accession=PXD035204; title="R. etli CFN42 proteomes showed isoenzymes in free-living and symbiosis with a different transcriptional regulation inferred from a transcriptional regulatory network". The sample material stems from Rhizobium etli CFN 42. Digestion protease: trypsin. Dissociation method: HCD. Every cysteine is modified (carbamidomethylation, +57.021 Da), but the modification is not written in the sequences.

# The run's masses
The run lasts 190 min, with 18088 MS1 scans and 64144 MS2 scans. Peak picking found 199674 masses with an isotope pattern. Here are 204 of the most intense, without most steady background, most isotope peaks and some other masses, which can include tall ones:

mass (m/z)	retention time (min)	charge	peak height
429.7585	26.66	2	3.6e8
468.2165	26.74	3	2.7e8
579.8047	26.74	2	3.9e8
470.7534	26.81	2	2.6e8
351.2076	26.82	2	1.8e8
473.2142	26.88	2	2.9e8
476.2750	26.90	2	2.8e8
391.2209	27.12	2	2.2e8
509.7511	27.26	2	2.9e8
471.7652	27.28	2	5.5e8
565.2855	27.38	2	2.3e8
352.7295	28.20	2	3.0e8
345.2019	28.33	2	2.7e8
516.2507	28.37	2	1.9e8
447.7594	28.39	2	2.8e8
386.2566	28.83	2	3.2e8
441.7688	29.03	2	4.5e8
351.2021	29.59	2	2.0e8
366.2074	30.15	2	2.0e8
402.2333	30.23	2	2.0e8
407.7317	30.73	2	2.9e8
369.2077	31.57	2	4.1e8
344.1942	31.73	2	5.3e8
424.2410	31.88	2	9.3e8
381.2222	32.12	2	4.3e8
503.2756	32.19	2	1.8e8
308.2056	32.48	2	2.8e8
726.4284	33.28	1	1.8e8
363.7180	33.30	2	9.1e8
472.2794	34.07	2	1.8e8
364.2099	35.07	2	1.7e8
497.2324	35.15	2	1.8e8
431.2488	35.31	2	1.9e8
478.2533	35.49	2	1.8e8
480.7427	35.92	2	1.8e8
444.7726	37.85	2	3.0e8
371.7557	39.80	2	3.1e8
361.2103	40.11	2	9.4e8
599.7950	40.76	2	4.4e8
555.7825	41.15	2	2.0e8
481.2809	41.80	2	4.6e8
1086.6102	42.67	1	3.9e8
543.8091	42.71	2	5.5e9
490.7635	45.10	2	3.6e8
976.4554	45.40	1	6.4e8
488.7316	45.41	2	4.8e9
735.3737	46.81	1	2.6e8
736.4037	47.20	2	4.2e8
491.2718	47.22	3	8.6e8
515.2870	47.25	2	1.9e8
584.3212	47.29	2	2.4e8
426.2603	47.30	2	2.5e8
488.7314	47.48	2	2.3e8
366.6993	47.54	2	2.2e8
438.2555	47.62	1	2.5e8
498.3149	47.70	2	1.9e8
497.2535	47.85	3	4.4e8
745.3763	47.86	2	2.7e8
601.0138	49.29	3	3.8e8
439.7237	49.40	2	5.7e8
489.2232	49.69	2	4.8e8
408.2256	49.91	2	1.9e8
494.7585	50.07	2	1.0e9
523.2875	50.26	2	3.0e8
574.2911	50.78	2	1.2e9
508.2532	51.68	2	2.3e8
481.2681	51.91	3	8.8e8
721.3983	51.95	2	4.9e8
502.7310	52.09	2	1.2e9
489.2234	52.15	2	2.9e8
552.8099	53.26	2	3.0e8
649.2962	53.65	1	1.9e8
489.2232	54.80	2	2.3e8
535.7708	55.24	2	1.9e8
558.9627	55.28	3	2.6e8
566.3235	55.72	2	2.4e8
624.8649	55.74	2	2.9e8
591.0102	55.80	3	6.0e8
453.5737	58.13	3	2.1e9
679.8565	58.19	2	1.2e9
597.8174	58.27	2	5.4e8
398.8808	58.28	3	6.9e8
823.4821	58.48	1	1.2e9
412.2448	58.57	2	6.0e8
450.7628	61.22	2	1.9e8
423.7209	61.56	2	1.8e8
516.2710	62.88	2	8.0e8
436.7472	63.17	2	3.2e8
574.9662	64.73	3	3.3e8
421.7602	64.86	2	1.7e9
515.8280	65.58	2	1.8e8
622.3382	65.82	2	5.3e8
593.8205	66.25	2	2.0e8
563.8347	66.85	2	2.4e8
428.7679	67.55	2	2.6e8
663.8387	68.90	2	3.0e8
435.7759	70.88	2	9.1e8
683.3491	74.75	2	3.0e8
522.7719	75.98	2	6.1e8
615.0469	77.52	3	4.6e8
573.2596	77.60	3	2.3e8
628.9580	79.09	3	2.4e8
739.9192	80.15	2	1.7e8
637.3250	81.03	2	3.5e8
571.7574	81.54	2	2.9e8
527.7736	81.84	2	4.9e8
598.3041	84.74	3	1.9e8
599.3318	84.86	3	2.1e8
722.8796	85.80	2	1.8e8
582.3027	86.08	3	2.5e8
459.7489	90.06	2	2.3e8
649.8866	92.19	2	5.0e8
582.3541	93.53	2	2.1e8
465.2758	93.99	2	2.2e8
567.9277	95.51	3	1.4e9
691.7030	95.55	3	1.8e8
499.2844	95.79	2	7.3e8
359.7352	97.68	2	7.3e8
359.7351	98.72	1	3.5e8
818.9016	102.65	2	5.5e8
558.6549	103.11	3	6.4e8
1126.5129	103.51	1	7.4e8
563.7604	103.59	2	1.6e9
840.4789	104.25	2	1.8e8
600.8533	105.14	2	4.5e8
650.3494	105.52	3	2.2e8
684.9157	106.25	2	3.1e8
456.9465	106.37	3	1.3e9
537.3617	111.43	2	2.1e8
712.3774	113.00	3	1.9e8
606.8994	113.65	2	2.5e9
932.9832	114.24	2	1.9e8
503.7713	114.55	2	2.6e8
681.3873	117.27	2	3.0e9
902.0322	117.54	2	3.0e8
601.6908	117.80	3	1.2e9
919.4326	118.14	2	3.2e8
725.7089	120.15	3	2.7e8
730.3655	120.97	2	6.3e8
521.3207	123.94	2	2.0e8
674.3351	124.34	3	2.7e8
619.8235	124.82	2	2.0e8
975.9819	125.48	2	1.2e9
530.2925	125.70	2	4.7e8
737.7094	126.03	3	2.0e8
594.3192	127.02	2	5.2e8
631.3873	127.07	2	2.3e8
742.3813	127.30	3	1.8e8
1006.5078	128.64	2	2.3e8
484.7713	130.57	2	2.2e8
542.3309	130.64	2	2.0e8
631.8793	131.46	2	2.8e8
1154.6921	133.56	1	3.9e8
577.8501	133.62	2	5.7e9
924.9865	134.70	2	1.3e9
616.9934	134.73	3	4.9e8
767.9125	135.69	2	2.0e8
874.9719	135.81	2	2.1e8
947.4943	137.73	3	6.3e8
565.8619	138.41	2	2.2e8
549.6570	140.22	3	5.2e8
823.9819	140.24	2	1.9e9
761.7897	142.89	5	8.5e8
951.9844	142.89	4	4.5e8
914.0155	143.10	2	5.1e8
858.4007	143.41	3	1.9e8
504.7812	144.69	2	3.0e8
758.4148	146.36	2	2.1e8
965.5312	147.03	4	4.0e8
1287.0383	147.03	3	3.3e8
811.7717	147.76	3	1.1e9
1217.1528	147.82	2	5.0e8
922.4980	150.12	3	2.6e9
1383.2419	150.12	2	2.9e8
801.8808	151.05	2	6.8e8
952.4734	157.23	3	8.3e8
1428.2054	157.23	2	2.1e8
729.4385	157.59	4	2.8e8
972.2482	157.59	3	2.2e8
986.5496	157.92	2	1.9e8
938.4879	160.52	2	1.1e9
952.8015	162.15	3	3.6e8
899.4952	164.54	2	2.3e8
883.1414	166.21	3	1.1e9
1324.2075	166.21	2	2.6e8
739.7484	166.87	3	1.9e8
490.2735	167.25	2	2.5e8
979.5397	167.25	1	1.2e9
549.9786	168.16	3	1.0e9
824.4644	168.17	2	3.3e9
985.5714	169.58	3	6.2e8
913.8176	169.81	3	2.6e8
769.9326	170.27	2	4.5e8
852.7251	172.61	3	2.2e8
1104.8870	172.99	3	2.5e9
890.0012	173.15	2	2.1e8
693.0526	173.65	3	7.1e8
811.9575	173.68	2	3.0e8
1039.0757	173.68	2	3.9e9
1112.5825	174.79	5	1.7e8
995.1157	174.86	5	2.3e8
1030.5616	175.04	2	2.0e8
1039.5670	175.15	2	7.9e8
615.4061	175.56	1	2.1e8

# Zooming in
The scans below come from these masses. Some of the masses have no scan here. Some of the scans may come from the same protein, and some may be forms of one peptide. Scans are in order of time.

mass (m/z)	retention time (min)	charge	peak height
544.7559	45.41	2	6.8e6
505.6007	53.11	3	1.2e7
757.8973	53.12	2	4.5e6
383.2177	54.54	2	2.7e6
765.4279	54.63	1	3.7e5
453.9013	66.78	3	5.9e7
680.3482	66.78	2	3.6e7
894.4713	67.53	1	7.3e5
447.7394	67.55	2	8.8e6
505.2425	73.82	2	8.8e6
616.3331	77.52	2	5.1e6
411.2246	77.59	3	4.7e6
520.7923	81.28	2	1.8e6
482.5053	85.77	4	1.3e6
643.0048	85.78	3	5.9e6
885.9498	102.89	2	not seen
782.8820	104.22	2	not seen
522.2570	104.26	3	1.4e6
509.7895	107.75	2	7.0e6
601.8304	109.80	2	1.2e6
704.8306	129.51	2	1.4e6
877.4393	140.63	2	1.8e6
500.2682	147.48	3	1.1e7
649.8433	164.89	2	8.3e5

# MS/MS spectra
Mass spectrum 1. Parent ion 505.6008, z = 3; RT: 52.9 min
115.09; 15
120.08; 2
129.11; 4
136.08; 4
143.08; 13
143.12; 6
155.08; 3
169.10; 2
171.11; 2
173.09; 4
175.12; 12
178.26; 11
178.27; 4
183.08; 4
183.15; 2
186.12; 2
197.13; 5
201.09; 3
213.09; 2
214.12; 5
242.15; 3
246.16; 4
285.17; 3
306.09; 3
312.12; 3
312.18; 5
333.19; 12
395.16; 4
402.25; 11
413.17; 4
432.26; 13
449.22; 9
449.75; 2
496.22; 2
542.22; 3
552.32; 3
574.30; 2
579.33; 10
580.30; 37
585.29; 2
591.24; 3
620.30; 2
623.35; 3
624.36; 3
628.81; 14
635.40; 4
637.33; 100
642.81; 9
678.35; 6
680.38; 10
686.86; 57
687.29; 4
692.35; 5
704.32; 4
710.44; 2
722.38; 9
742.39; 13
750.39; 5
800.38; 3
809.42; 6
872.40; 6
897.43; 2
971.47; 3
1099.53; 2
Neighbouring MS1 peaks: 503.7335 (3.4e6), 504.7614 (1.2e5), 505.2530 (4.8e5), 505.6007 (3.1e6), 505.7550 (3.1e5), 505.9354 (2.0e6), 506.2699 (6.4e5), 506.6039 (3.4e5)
Candidates:
#1 AAVNFNRPAGDQVR (99%)
Fragment matches: {"115.09": "a2", "120.08": "immonium F", "143.08": "b2", "143.12": "internal-AV-CO", "169.10": "internal-PA", "171.11": "internal-AV", "175.12": "y1", "186.12": "internal-VN-CO", "214.12": "internal-VN", "242.15": "b3", "402.25": "y3", "449.75": "y8^2", "574.30": "y5", "580.30": "y10^2", "628.81": "y11-NH3^2", "637.33": "y11^2", "678.35": "y12-NH3^2", "686.86": "y12^2", "722.38": "y13^2", "742.39": "y7"}
Further peaks fit a co-eluting peptide: EAETFVSAR [z=2] - b2 201.09, y2 246.16, y3 333.19, y4 432.26, y5 579.33, y6 680.38, y7 809.42

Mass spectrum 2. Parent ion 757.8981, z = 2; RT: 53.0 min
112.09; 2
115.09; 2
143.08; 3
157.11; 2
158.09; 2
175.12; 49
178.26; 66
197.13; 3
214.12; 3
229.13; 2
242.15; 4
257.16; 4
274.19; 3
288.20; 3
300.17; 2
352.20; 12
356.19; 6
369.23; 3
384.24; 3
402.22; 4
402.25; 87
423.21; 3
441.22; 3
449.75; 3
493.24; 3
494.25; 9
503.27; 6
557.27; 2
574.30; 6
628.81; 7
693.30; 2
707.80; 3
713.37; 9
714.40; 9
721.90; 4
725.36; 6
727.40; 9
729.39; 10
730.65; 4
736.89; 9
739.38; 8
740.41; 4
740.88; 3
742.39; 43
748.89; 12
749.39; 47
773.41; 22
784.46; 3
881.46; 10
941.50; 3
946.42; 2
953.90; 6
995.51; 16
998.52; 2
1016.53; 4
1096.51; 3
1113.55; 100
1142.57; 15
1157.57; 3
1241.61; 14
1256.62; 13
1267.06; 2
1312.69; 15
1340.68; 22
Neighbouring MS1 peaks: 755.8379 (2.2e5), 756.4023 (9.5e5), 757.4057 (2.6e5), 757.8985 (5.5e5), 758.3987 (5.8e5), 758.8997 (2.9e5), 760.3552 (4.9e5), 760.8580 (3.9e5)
The same neutral mass as scan 1, in a different charge state and at about the same time. The peaks in common include that scan's b2, b3, y1, y3, y5, y7 and y8^2.
Candidates:
#1 AAVNFNRPAGDQVR (99%)
Fragment matches: {"112.09": "immonium R-NH3", "115.09": "a2", "143.08": "b2", "157.11": "y1-H2O", "158.09": "y1-NH3", "175.12": "y1", "214.12": "internal-VN", "242.15": "b3", "257.16": "y2-NH3", "274.19": "y2", "356.19": "b4", "384.24": "y3-H2O", "402.25": "y3", "449.75": "y8^2", "503.27": "b5", "574.30": "y5", "628.81": "y11-NH3^2", "713.37": "y13-H2O^2", "725.36": "y7-NH3", "742.39": "y7", "748.89": "p-H2O^2", "749.39": "p-NH3^2", "773.41": "b7", "881.46": "y8-NH3", "941.50": "b9", "995.51": "y9-NH3", "998.52": "b10", "1113.55": "b11", "1142.57": "y10-NH3", "1241.61": "b12", "1256.62": "y11-NH3", "1312.69": "a13", "1340.68": "b13"}

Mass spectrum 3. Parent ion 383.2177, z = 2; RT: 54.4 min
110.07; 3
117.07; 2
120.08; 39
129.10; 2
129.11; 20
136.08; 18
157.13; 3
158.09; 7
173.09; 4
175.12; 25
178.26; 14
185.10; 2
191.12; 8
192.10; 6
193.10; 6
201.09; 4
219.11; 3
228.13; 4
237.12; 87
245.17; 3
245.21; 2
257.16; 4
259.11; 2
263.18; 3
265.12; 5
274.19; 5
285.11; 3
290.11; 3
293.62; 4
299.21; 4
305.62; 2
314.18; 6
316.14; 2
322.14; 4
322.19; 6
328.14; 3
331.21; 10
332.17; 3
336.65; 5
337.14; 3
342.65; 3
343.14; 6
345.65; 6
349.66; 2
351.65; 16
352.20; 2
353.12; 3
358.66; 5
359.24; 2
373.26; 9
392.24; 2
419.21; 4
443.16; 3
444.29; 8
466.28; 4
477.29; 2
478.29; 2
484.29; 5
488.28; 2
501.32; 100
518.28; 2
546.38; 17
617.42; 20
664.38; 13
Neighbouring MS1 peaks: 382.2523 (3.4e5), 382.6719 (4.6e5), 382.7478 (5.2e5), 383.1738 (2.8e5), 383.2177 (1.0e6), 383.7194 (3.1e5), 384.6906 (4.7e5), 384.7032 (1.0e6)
Candidates:
#1 TYGLGVR (99%)
Fragment matches: {"136.08": "immonium Y", "158.09": "y1-NH3", "175.12": "y1", "228.13": "internal-GLG", "237.12": "a2", "257.16": "y2-NH3", "265.12": "b2", "274.19": "y2", "314.18": "y3-NH3", "322.14": "b3", "331.21": "y3", "444.29": "y4", "484.29": "y5-NH3", "501.32": "y5", "664.38": "y6"}

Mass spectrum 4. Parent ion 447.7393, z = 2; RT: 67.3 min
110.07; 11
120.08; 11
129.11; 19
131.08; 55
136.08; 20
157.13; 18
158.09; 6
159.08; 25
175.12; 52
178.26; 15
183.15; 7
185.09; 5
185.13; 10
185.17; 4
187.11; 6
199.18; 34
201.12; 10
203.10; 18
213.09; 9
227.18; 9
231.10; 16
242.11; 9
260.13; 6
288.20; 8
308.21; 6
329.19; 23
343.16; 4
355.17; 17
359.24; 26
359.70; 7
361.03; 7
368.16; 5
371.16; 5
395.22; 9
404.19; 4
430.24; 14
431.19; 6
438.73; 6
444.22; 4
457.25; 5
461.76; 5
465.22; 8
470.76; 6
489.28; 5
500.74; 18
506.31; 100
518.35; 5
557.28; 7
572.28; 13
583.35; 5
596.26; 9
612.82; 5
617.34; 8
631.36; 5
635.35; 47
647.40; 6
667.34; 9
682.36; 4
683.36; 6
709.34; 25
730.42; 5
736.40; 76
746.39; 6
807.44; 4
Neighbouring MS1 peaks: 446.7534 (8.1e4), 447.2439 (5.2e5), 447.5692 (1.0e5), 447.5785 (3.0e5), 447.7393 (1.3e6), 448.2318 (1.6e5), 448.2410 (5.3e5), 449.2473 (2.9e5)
Candidates:
#1 SATEFALR (99%)
Fragment matches: {"120.08": "immonium F", "131.08": "a2", "157.13": "internal-AL-CO", "158.09": "y1-NH3", "159.08": "b2", "175.12": "y1", "185.13": "internal-AL", "203.10": "internal-TE-CO", "213.09": "internal-TE-H2O", "231.10": "internal-TE", "242.11": "b3-H2O", "260.13": "b3", "288.20": "y2", "359.24": "y3", "359.70": "y6-H2O^2", "371.16": "b4-H2O", "395.22": "y7-H2O^2", "438.73": "p-H2O^2", "489.28": "y4-NH3", "506.31": "y4", "617.34": "y5-H2O", "635.35": "y5", "736.40": "y6", "807.44": "y7"}
Further peaks fit a co-eluting peptide: LIIAGYHQDGPR [z=3] - b2 227.18, y3 329.19, y4 444.22, y5 572.28, y6 709.34

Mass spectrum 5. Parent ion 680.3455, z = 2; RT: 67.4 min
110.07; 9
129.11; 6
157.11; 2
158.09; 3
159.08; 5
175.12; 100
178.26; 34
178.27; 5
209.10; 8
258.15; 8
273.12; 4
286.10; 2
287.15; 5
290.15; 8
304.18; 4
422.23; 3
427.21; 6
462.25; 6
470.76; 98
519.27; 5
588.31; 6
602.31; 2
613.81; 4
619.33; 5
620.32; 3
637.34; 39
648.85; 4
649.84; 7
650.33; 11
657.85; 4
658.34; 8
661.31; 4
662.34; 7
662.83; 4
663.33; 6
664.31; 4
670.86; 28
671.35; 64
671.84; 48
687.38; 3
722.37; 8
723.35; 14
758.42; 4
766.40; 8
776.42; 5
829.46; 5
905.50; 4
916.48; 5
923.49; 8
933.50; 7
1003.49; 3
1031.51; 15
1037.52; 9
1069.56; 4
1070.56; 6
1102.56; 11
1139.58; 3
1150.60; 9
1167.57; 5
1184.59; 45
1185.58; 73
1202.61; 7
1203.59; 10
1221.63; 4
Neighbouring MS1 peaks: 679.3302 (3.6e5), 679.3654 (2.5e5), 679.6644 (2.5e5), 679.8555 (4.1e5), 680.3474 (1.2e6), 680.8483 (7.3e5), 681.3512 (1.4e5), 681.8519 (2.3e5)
Candidates:
#1 SAVADSAAVADQVR (90%)
Fragment matches: {"157.11": "y1-H2O", "158.09": "y1-NH3", "159.08": "b2", "175.12": "y1", "258.15": "b3", "588.31": "y5", "671.35": "p-H2O^2", "671.84": "p-NH3^2", "687.38": "y6", "758.42": "y7", "829.46": "y8", "916.48": "y9", "1031.51": "y10", "1102.56": "y11", "1167.57": "b13-H2O", "1184.59": "y12-NH3", "1185.58": "b13"}

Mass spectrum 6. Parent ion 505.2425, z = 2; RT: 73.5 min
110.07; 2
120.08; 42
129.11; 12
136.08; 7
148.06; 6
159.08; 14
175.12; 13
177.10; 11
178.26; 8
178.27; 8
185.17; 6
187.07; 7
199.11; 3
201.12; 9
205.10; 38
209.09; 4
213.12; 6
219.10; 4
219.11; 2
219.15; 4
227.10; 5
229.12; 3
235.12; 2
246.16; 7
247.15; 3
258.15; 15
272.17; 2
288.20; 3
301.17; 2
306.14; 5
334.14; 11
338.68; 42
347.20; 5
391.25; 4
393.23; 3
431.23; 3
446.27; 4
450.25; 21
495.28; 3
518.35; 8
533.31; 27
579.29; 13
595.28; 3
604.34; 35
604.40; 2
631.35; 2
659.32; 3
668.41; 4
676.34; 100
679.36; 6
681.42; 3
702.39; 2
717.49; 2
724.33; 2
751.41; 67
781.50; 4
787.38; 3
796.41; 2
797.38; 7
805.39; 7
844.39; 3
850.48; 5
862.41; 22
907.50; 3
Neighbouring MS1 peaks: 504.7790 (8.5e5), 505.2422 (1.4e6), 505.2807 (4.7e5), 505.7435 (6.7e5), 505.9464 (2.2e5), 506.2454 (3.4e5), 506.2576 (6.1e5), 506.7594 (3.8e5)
Candidates:
#1 FGEPEGFAR (99%)
Fragment matches: {"120.08": "immonium F", "159.08": "internal-GE-CO", "175.12": "y1", "177.10": "a2", "187.07": "internal-GE", "199.11": "internal-EP-CO", "205.10": "b2", "209.09": "internal-EP-H2O", "219.11": "internal-FA", "227.10": "internal-EP", "246.16": "y2", "306.14": "a3", "334.14": "b3", "338.68": "y6^2", "393.23": "y3", "450.25": "y4", "579.29": "y5", "659.32": "y6-NH3", "676.34": "y6", "787.38": "y7-H2O", "805.39": "y7", "844.39": "y8-H2O", "862.41": "y8"}

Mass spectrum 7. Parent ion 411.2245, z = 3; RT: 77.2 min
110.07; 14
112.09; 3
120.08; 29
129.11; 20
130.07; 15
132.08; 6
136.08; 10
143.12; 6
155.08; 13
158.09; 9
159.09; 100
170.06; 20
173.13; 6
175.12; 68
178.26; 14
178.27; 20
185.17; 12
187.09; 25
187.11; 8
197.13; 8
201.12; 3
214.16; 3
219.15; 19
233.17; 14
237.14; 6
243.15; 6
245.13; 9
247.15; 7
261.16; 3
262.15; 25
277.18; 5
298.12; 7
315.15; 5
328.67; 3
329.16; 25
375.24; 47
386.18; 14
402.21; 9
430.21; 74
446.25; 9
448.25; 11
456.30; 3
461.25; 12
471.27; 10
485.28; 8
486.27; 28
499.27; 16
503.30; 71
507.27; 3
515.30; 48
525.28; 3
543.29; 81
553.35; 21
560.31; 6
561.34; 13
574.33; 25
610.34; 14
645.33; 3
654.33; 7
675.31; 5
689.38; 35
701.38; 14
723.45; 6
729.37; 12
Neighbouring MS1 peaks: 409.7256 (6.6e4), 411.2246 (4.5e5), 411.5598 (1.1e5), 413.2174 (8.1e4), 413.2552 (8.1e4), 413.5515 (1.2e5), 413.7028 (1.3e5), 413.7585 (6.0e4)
Candidates:
#1 RGDTLWQISR (99%)
Fragment matches: {"112.09": "immonium R-NH3", "158.09": "y1-NH3", "159.09": "immonium W", "173.13": "internal-IS-CO", "175.12": "y1", "201.12": "internal-IS", "243.15": "y4-H2O^2", "245.13": "y2-NH3", "262.15": "y2", "315.15": "internal-WQ", "329.16": "b3", "375.24": "y3", "402.21": "a4", "430.21": "b4", "485.28": "y4-H2O", "486.27": "y4-NH3", "503.30": "y4", "515.30": "a5", "525.28": "b5-H2O", "543.29": "b5", "689.38": "y5", "701.38": "a6", "729.37": "b6"}

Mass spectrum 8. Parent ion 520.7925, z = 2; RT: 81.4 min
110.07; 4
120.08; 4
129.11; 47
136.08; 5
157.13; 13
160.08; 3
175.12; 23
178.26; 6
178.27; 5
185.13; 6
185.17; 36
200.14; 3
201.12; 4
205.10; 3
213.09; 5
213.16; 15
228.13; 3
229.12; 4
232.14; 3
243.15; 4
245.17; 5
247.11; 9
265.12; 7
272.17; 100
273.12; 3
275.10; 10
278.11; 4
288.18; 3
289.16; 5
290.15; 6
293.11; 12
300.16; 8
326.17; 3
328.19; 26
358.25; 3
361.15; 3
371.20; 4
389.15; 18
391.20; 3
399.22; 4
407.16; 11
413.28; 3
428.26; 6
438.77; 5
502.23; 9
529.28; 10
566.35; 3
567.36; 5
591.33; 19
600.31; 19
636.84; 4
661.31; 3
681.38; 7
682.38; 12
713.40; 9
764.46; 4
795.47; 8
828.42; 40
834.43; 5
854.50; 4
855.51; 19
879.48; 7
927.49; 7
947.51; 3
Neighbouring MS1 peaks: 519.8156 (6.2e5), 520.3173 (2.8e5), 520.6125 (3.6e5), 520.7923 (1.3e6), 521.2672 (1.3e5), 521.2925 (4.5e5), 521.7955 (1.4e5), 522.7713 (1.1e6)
Candidates:
#1 IVDLAAADPR (99%)
Fragment matches: {"157.13": "internal-LA-CO", "175.12": "y1", "185.13": "internal-LA", "185.17": "a2", "201.12": "internal-DL-CO", "213.09": "internal-DP", "213.16": "b2", "229.12": "internal-DL", "272.17": "y2", "300.16": "internal-DLA", "328.19": "b3", "371.20": "internal-DLAA", "399.22": "internal-VDLA", "529.28": "y5", "600.31": "y6", "713.40": "y7", "828.42": "y8", "927.49": "y9"}

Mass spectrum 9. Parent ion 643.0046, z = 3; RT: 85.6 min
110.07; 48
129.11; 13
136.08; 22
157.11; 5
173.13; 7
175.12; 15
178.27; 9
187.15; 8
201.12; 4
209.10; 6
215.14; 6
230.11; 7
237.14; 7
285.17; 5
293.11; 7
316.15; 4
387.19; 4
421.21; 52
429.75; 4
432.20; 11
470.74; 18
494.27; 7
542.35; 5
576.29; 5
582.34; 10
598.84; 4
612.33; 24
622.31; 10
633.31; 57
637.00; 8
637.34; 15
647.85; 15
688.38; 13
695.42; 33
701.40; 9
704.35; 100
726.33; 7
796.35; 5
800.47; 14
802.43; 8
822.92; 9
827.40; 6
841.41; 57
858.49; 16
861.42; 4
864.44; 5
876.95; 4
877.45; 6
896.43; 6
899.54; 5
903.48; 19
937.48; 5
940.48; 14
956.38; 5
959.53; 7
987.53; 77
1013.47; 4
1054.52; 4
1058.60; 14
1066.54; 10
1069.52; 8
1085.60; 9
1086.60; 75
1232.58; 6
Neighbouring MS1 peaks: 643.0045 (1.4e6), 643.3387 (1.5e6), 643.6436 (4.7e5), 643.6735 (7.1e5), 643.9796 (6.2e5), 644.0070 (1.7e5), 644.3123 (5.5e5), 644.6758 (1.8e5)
Candidates:
#1 RQPISIYEVHAGSWQR (99%)
Fragment matches: {"110.07": "immonium H", "136.08": "immonium Y", "157.11": "y1-H2O", "173.13": "internal-IS-CO", "175.12": "y1", "201.12": "internal-IS", "209.10": "internal-HA", "237.14": "internal-VH", "285.17": "b2", "293.11": "internal-YE", "421.21": "y7^2", "429.75": "b7^2", "470.74": "y8^2", "494.27": "b8^2", "576.29": "y4", "582.34": "b5", "612.33": "b10^2", "633.31": "y5", "637.00": "p-H2O^3", "637.34": "p-NH3^3", "647.85": "b11^2", "695.42": "b6", "704.35": "y6", "841.41": "y7", "858.49": "b7", "876.95": "b15^2", "877.45": "y15-NH3^2", "940.48": "y8", "959.53": "a8", "987.53": "b8", "1058.60": "a9", "1069.52": "y9", "1086.60": "b9", "1232.58": "y10"}

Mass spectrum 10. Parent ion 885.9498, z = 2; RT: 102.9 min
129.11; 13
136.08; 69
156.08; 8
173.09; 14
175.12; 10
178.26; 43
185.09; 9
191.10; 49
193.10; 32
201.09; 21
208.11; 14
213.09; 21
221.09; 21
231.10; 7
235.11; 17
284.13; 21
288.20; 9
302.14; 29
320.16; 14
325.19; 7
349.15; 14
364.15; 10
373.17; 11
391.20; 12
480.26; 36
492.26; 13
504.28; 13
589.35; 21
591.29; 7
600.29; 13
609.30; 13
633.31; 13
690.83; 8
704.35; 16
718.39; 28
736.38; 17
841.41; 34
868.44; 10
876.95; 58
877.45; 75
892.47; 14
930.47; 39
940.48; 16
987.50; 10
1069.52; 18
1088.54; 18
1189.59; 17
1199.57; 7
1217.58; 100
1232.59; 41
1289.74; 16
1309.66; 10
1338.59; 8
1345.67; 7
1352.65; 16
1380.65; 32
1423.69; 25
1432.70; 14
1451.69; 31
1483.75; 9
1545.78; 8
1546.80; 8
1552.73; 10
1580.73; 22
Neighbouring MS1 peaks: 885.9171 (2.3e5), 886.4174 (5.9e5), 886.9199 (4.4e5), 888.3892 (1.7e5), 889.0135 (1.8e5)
Relative to scan 9, the neutral mass is about 156.11 Da lighter. Recurring here: that scan's y1, y5, y6, y7, y8, y9 and y10.
Candidates:
#1 QPISIYEVHAGSWQR (99%)
Fragment matches: {"136.08": "immonium Y", "175.12": "y1", "208.11": "b2-H2O", "633.31": "y5", "704.35": "y6", "841.41": "y7", "876.95": "p-H2O^2", "877.45": "p-NH3^2", "940.48": "y8", "1069.52": "y9", "1232.59": "y10", "1345.67": "y11", "1432.70": "y12", "1451.69": "b13-NH3", "1545.78": "y13"}
Further peaks fit a co-eluting peptide: GYVLREPDGTEYAETA [z=2] - y2 191.10, b2 221.09, b3 320.16, b5 589.35, b6 718.39, b8 930.47, b9 987.50, b10 1088.54, b11 1217.58, y12 1338.59, b12 1380.65, b14 1580.73

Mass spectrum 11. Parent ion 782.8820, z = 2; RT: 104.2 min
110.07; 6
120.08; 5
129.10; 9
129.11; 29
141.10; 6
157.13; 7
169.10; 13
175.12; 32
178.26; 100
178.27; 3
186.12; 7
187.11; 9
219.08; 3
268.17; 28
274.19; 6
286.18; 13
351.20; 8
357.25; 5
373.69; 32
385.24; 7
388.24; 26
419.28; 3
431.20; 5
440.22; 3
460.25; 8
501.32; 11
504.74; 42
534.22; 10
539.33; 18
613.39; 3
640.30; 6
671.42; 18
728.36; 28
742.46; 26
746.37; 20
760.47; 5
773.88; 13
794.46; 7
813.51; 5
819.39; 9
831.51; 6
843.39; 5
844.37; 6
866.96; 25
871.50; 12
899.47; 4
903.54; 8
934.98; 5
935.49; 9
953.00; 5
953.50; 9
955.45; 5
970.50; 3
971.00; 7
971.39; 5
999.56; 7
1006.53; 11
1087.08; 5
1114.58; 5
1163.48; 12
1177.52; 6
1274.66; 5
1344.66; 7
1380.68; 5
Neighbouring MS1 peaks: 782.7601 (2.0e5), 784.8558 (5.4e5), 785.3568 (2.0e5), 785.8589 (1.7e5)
Candidates:
#1 VSVVGDFN(+0.98)GWDGRR (99%)
Fragment matches: {"120.08": "immonium F", "169.10": "b2-H2O", "175.12": "y1", "187.11": "b2", "268.17": "b3-H2O", "286.18": "b3", "357.25": "a4", "385.24": "b4", "388.24": "y3", "431.20": "y7^2", "504.74": "y8^2", "640.30": "y11^2", "728.36": "y6-H2O", "746.37": "y6", "773.88": "p-H2O^2", "819.39": "b8", "843.39": "y7-H2O", "844.37": "y7-NH3", "1163.48": "y10-NH3", "1177.52": "b11"}

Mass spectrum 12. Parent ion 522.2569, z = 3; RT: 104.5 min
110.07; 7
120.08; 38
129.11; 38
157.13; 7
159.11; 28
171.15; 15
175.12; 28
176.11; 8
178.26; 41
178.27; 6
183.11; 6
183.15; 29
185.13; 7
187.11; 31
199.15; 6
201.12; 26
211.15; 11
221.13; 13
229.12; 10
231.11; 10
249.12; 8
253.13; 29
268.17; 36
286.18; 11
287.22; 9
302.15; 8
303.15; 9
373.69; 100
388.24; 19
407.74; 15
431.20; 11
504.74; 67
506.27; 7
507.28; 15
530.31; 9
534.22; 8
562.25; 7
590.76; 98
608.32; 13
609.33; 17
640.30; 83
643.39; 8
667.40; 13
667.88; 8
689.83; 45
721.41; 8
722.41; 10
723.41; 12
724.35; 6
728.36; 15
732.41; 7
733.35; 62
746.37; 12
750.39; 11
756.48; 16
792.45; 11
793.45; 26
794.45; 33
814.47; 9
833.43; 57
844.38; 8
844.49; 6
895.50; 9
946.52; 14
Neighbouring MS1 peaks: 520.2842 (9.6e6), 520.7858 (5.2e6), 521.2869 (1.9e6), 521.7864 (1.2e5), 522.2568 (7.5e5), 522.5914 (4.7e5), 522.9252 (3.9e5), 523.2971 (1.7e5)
The same neutral mass as scan 11, in a different charge state and at about the same time. Recurring here: that scan's b2, b3, y1, y3, y6, y7^2, y8^2 and y11^2.
Candidates:
#1 VSVVGDFN(+0.98)GWDGRR (99%)
Fragment matches: {"120.08": "immonium F", "159.11": "a2", "171.15": "internal-VV-CO", "175.12": "y1", "187.11": "b2", "199.15": "internal-VV", "268.17": "b3-H2O", "286.18": "b3", "373.69": "y6^2", "388.24": "y3", "431.20": "y7^2", "504.74": "y8^2", "562.25": "y9^2", "590.76": "y10^2", "640.30": "y11^2", "689.83": "y12^2", "724.35": "y13-H2O^2", "728.36": "y6-H2O", "733.35": "y13^2", "746.37": "y6", "844.38": "y7-NH3"}

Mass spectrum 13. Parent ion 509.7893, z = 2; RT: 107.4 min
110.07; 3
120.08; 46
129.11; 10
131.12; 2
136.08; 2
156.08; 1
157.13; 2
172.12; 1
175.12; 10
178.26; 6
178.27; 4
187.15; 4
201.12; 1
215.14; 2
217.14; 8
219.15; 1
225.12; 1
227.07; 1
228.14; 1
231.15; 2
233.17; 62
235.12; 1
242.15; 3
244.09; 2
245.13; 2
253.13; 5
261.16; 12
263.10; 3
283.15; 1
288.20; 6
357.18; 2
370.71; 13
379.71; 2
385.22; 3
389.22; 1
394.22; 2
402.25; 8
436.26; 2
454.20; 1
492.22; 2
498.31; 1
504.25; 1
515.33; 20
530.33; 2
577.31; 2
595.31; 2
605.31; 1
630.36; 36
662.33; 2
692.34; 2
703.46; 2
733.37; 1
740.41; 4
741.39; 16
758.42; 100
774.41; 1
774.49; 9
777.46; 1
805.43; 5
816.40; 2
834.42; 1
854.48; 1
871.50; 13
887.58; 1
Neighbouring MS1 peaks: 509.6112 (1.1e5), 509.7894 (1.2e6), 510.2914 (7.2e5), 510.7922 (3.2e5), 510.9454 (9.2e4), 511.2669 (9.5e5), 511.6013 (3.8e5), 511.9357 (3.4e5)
Candidates:
#1 FLQDLNIR (99%)
Fragment matches: {"120.08": "immonium F", "175.12": "y1", "228.14": "internal-LN", "233.17": "a2", "242.15": "internal-LQ", "244.09": "internal-QD", "261.16": "b2", "288.20": "y2", "357.18": "internal-LQD", "370.71": "y6-H2O^2", "379.71": "y6^2", "385.22": "y3-NH3", "389.22": "b3", "402.25": "y3", "436.26": "y7^2", "498.31": "y4-NH3", "504.25": "b4", "515.33": "y4", "630.36": "y5", "740.41": "y6-H2O", "741.39": "y6-NH3", "758.42": "y6", "854.48": "y7-NH3", "871.50": "y7"}

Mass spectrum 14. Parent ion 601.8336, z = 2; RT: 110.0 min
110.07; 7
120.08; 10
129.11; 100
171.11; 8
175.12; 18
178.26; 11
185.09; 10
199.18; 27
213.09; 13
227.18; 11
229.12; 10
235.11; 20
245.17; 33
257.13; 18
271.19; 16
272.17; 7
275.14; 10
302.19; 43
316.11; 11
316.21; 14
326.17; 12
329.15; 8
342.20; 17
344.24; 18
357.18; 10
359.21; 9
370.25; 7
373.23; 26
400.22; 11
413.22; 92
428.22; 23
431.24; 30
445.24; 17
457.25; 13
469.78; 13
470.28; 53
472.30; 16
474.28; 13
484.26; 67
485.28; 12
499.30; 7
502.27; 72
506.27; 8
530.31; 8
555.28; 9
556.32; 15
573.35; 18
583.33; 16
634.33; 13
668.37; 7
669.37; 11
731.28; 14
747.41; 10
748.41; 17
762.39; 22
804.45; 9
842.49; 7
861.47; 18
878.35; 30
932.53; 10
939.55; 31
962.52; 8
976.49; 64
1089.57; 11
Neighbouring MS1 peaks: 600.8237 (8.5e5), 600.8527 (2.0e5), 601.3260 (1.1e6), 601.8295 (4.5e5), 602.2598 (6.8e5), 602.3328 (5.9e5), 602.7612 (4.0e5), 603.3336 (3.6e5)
Candidates:
#1 ILDVQQFSPR (99%)
Fragment matches: {"120.08": "immonium F", "175.12": "y1", "199.18": "a2", "227.18": "b2", "272.17": "y2", "342.20": "b3", "359.21": "y3", "431.24": "y7^2", "506.27": "y4", "634.33": "y5", "762.39": "y6", "861.47": "y7", "976.49": "y8", "1089.57": "y9"}

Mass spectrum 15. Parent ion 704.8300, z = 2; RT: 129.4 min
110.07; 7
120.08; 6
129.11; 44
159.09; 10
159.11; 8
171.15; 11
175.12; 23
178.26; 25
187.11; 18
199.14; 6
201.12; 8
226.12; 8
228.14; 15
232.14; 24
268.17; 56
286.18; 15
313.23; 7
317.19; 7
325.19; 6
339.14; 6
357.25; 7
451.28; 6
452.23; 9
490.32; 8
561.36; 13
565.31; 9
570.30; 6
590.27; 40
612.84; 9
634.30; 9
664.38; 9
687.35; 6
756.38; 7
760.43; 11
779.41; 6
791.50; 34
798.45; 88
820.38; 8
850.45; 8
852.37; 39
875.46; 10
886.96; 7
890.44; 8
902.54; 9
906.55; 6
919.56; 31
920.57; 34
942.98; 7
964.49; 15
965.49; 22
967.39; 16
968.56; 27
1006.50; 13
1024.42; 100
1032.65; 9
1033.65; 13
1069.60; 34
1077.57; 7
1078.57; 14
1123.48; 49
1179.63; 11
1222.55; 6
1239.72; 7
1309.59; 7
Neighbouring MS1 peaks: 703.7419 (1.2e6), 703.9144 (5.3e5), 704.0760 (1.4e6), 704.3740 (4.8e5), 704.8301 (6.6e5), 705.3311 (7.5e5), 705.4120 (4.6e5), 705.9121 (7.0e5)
Compared with scan 12, this peptide measures about 156.10 Da lighter. Shared peaks include that scan's b2, b3 and y1. Shifted by that mass: scan 12's y3 to 232.14 (y2 here), y6 to 590.27 (y5 here).
Candidates:
#1 VSVVGDFN(+0.98)GWDGR (98%)
Fragment matches: {"120.08": "immonium F", "159.09": "immonium W", "159.11": "a2", "175.12": "y1", "187.11": "b2", "232.14": "y2", "268.17": "b3-H2O", "286.18": "b3", "590.27": "y5", "852.37": "y7", "967.39": "y8", "1024.42": "y9", "1123.48": "y10", "1222.55": "y11", "1309.59": "y12"}

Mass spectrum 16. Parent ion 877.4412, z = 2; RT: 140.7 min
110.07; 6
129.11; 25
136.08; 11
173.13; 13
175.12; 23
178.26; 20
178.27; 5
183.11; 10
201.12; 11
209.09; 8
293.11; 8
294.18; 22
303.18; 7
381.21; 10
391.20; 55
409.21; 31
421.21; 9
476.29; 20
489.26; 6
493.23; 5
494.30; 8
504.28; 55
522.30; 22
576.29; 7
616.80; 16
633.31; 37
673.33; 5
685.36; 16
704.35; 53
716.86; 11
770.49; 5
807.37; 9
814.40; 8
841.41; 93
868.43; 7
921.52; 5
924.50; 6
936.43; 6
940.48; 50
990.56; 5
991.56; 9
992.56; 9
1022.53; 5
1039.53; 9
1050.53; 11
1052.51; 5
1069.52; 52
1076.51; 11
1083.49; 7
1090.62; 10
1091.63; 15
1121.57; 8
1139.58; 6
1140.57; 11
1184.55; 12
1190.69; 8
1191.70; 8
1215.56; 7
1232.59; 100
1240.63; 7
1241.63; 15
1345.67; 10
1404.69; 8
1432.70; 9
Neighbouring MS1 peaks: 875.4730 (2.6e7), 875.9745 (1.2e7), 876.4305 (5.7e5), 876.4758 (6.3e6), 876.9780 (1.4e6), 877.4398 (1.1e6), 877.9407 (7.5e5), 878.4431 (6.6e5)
Against scan 10, this peptide measures about 17.02 Da lighter. The peaks in common include that scan's y5, y6, y7, y8, y9, y10, y11 and y12.
Candidates:
#1 (-17.03)-QPISIYEVHAGSWQR (99%)
Fragment matches: {"110.07": "immonium H", "136.08": "immonium Y", "173.13": "internal-IS-CO", "175.12": "y1", "183.11": "internal-IS-H2O", "201.12": "internal-IS", "209.09": "b2", "293.11": "internal-YE", "294.18": "a3", "303.18": "y2", "381.21": "a4", "391.20": "b4-H2O", "409.21": "b4", "421.21": "y7^2", "489.26": "y3", "493.23": "internal-SIYE", "494.30": "a5", "504.28": "b5-H2O", "522.30": "b5", "576.29": "y4", "616.80": "y10^2", "633.31": "y5", "673.33": "y11^2", "685.36": "b6", "704.35": "y6", "716.86": "y12^2", "814.40": "b7", "841.41": "y7", "868.43": "p-H2O^2", "940.48": "y8", "1022.53": "a9", "1050.53": "b9", "1069.52": "y9", "1121.57": "b10", "1215.56": "y10-NH3", "1232.59": "y10", "1345.67": "y11", "1432.70": "y12"}

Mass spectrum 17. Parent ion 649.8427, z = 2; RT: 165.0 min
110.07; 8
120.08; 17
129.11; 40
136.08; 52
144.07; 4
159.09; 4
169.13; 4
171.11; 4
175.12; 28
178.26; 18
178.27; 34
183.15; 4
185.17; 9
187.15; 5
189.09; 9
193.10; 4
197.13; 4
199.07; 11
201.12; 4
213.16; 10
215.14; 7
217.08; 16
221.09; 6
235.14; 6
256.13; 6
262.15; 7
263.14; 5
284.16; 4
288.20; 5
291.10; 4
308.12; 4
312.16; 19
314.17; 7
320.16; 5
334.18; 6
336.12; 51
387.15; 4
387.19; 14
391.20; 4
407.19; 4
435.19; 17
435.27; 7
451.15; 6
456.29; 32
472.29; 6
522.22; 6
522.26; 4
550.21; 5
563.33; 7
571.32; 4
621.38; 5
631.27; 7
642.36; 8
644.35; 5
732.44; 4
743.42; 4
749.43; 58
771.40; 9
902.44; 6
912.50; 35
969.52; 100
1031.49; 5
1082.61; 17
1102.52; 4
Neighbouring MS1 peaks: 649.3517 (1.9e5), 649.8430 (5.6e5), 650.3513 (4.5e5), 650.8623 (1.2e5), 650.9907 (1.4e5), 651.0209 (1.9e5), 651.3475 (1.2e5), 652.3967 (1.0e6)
Candidates:
#1 DTLGYVSQFLR (99%)
Fragment matches: {"120.08": "immonium F", "136.08": "immonium Y", "171.11": "internal-LG", "175.12": "y1", "187.15": "internal-TL-CO", "189.09": "a2", "193.10": "internal-GY-CO", "197.13": "internal-TL-H2O", "199.07": "b2-H2O", "215.14": "internal-TL", "217.08": "b2", "221.09": "internal-GY", "235.14": "internal-YV-CO", "263.14": "internal-YV", "288.20": "y2", "312.16": "b3-H2O", "320.16": "internal-GYV", "334.18": "internal-LGY", "387.19": "b4", "407.19": "internal-GYVS", "435.27": "y3", "563.33": "y4", "749.43": "y6", "912.50": "y7", "969.52": "y8", "1082.61": "y9"}

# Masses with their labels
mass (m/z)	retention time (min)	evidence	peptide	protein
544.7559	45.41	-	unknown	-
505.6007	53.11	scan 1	AAVNFNRPAGDQVR	Peptidoglycan binding protein (LysM domain involved in cell wall degradation) (Q2KAB7)
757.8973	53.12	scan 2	AAVNFNRPAGDQVR	Peptidoglycan binding protein (LysM domain involved in cell wall degradation) (Q2KAB7)
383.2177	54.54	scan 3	TYGLGVR	Peptidoglycan binding protein (LysM domain involved in cell wall degradation) (Q2KAB7)
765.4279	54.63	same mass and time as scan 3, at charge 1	TYGLGVR	Peptidoglycan binding protein (LysM domain involved in cell wall degradation) (Q2KAB7)
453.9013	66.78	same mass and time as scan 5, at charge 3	SAVADSAAVADQVR	Peptidoglycan binding protein (LysM domain involved in cell wall degradation) (Q2KAB7)
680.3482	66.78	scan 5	SAVADSAAVADQVR	Peptidoglycan binding protein (LysM domain involved in cell wall degradation) (Q2KAB7)
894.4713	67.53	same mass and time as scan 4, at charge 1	SATEFALR	Peptidoglycan binding protein (LysM domain involved in cell wall degradation) (Q2KAB7)
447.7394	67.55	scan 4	SATEFALR	Peptidoglycan binding protein (LysM domain involved in cell wall degradation) (Q2KAB7)
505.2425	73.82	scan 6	FGEPEGFAR	glgB1
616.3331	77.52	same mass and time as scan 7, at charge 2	RGDTLWQISR	Peptidoglycan binding protein (LysM domain involved in cell wall degradation) (Q2KAB7)
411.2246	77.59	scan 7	RGDTLWQISR	Peptidoglycan binding protein (LysM domain involved in cell wall degradation) (Q2KAB7)
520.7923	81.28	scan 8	IVDLAAADPR	Probable phosphonate ABC transporter, ATP-binding protein (Q2KDU9)
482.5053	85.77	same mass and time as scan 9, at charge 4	RQPISIYEVHAGSWQR	glgB1
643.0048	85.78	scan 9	RQPISIYEVHAGSWQR	glgB1
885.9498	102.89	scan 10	QPISIYEVHAGSWQR	glgB1
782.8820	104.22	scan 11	VSVVGDFN(+0.98)GWDGRR	glgB1
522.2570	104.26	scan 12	VSVVGDFN(+0.98)GWDGRR	glgB1
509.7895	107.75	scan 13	FLQDLNIR	glgB1
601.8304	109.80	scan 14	ILDVQQFSPR	Probable phosphonate ABC transporter, ATP-binding protein (Q2KDU9)
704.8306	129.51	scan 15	VSVVGDFN(+0.98)GWDGR	glgB1
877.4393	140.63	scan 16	(-17.03)-QPISIYEVHAGSWQR	glgB1
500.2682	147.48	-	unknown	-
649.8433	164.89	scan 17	DTLGYVSQFLR	Probable phosphonate ABC transporter, ATP-binding protein (Q2KDU9)

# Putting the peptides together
- Scans 1, 2, 3, 4, 5 and 7: 5 peptides of Peptidoglycan binding protein (LysM domain involved in cell wall degradation) (RHE_CH01416, Q2KAB7). These scans cover residues 59-72, 449-462, 520-527, 619-628 and 630-636 of its 683 residues.
- Scans 6, 9, 10, 11, 12, 13, 15 and 16: 6 peptides of 1,4-alpha-glucan branching enzyme GlgB 1 (glgB1, Q2K487). These scans cover residues 159-172, 254-269, 325-333 and 451-458 of its 735 residues.
- Scans 8, 14 and 17: 3 peptides of Probable phosphonate ABC transporter, ATP-binding protein (RHE_CH00162, Q2KDU9). These scans cover residues 76-85, 93-103 and 222-231 of its 235 residues.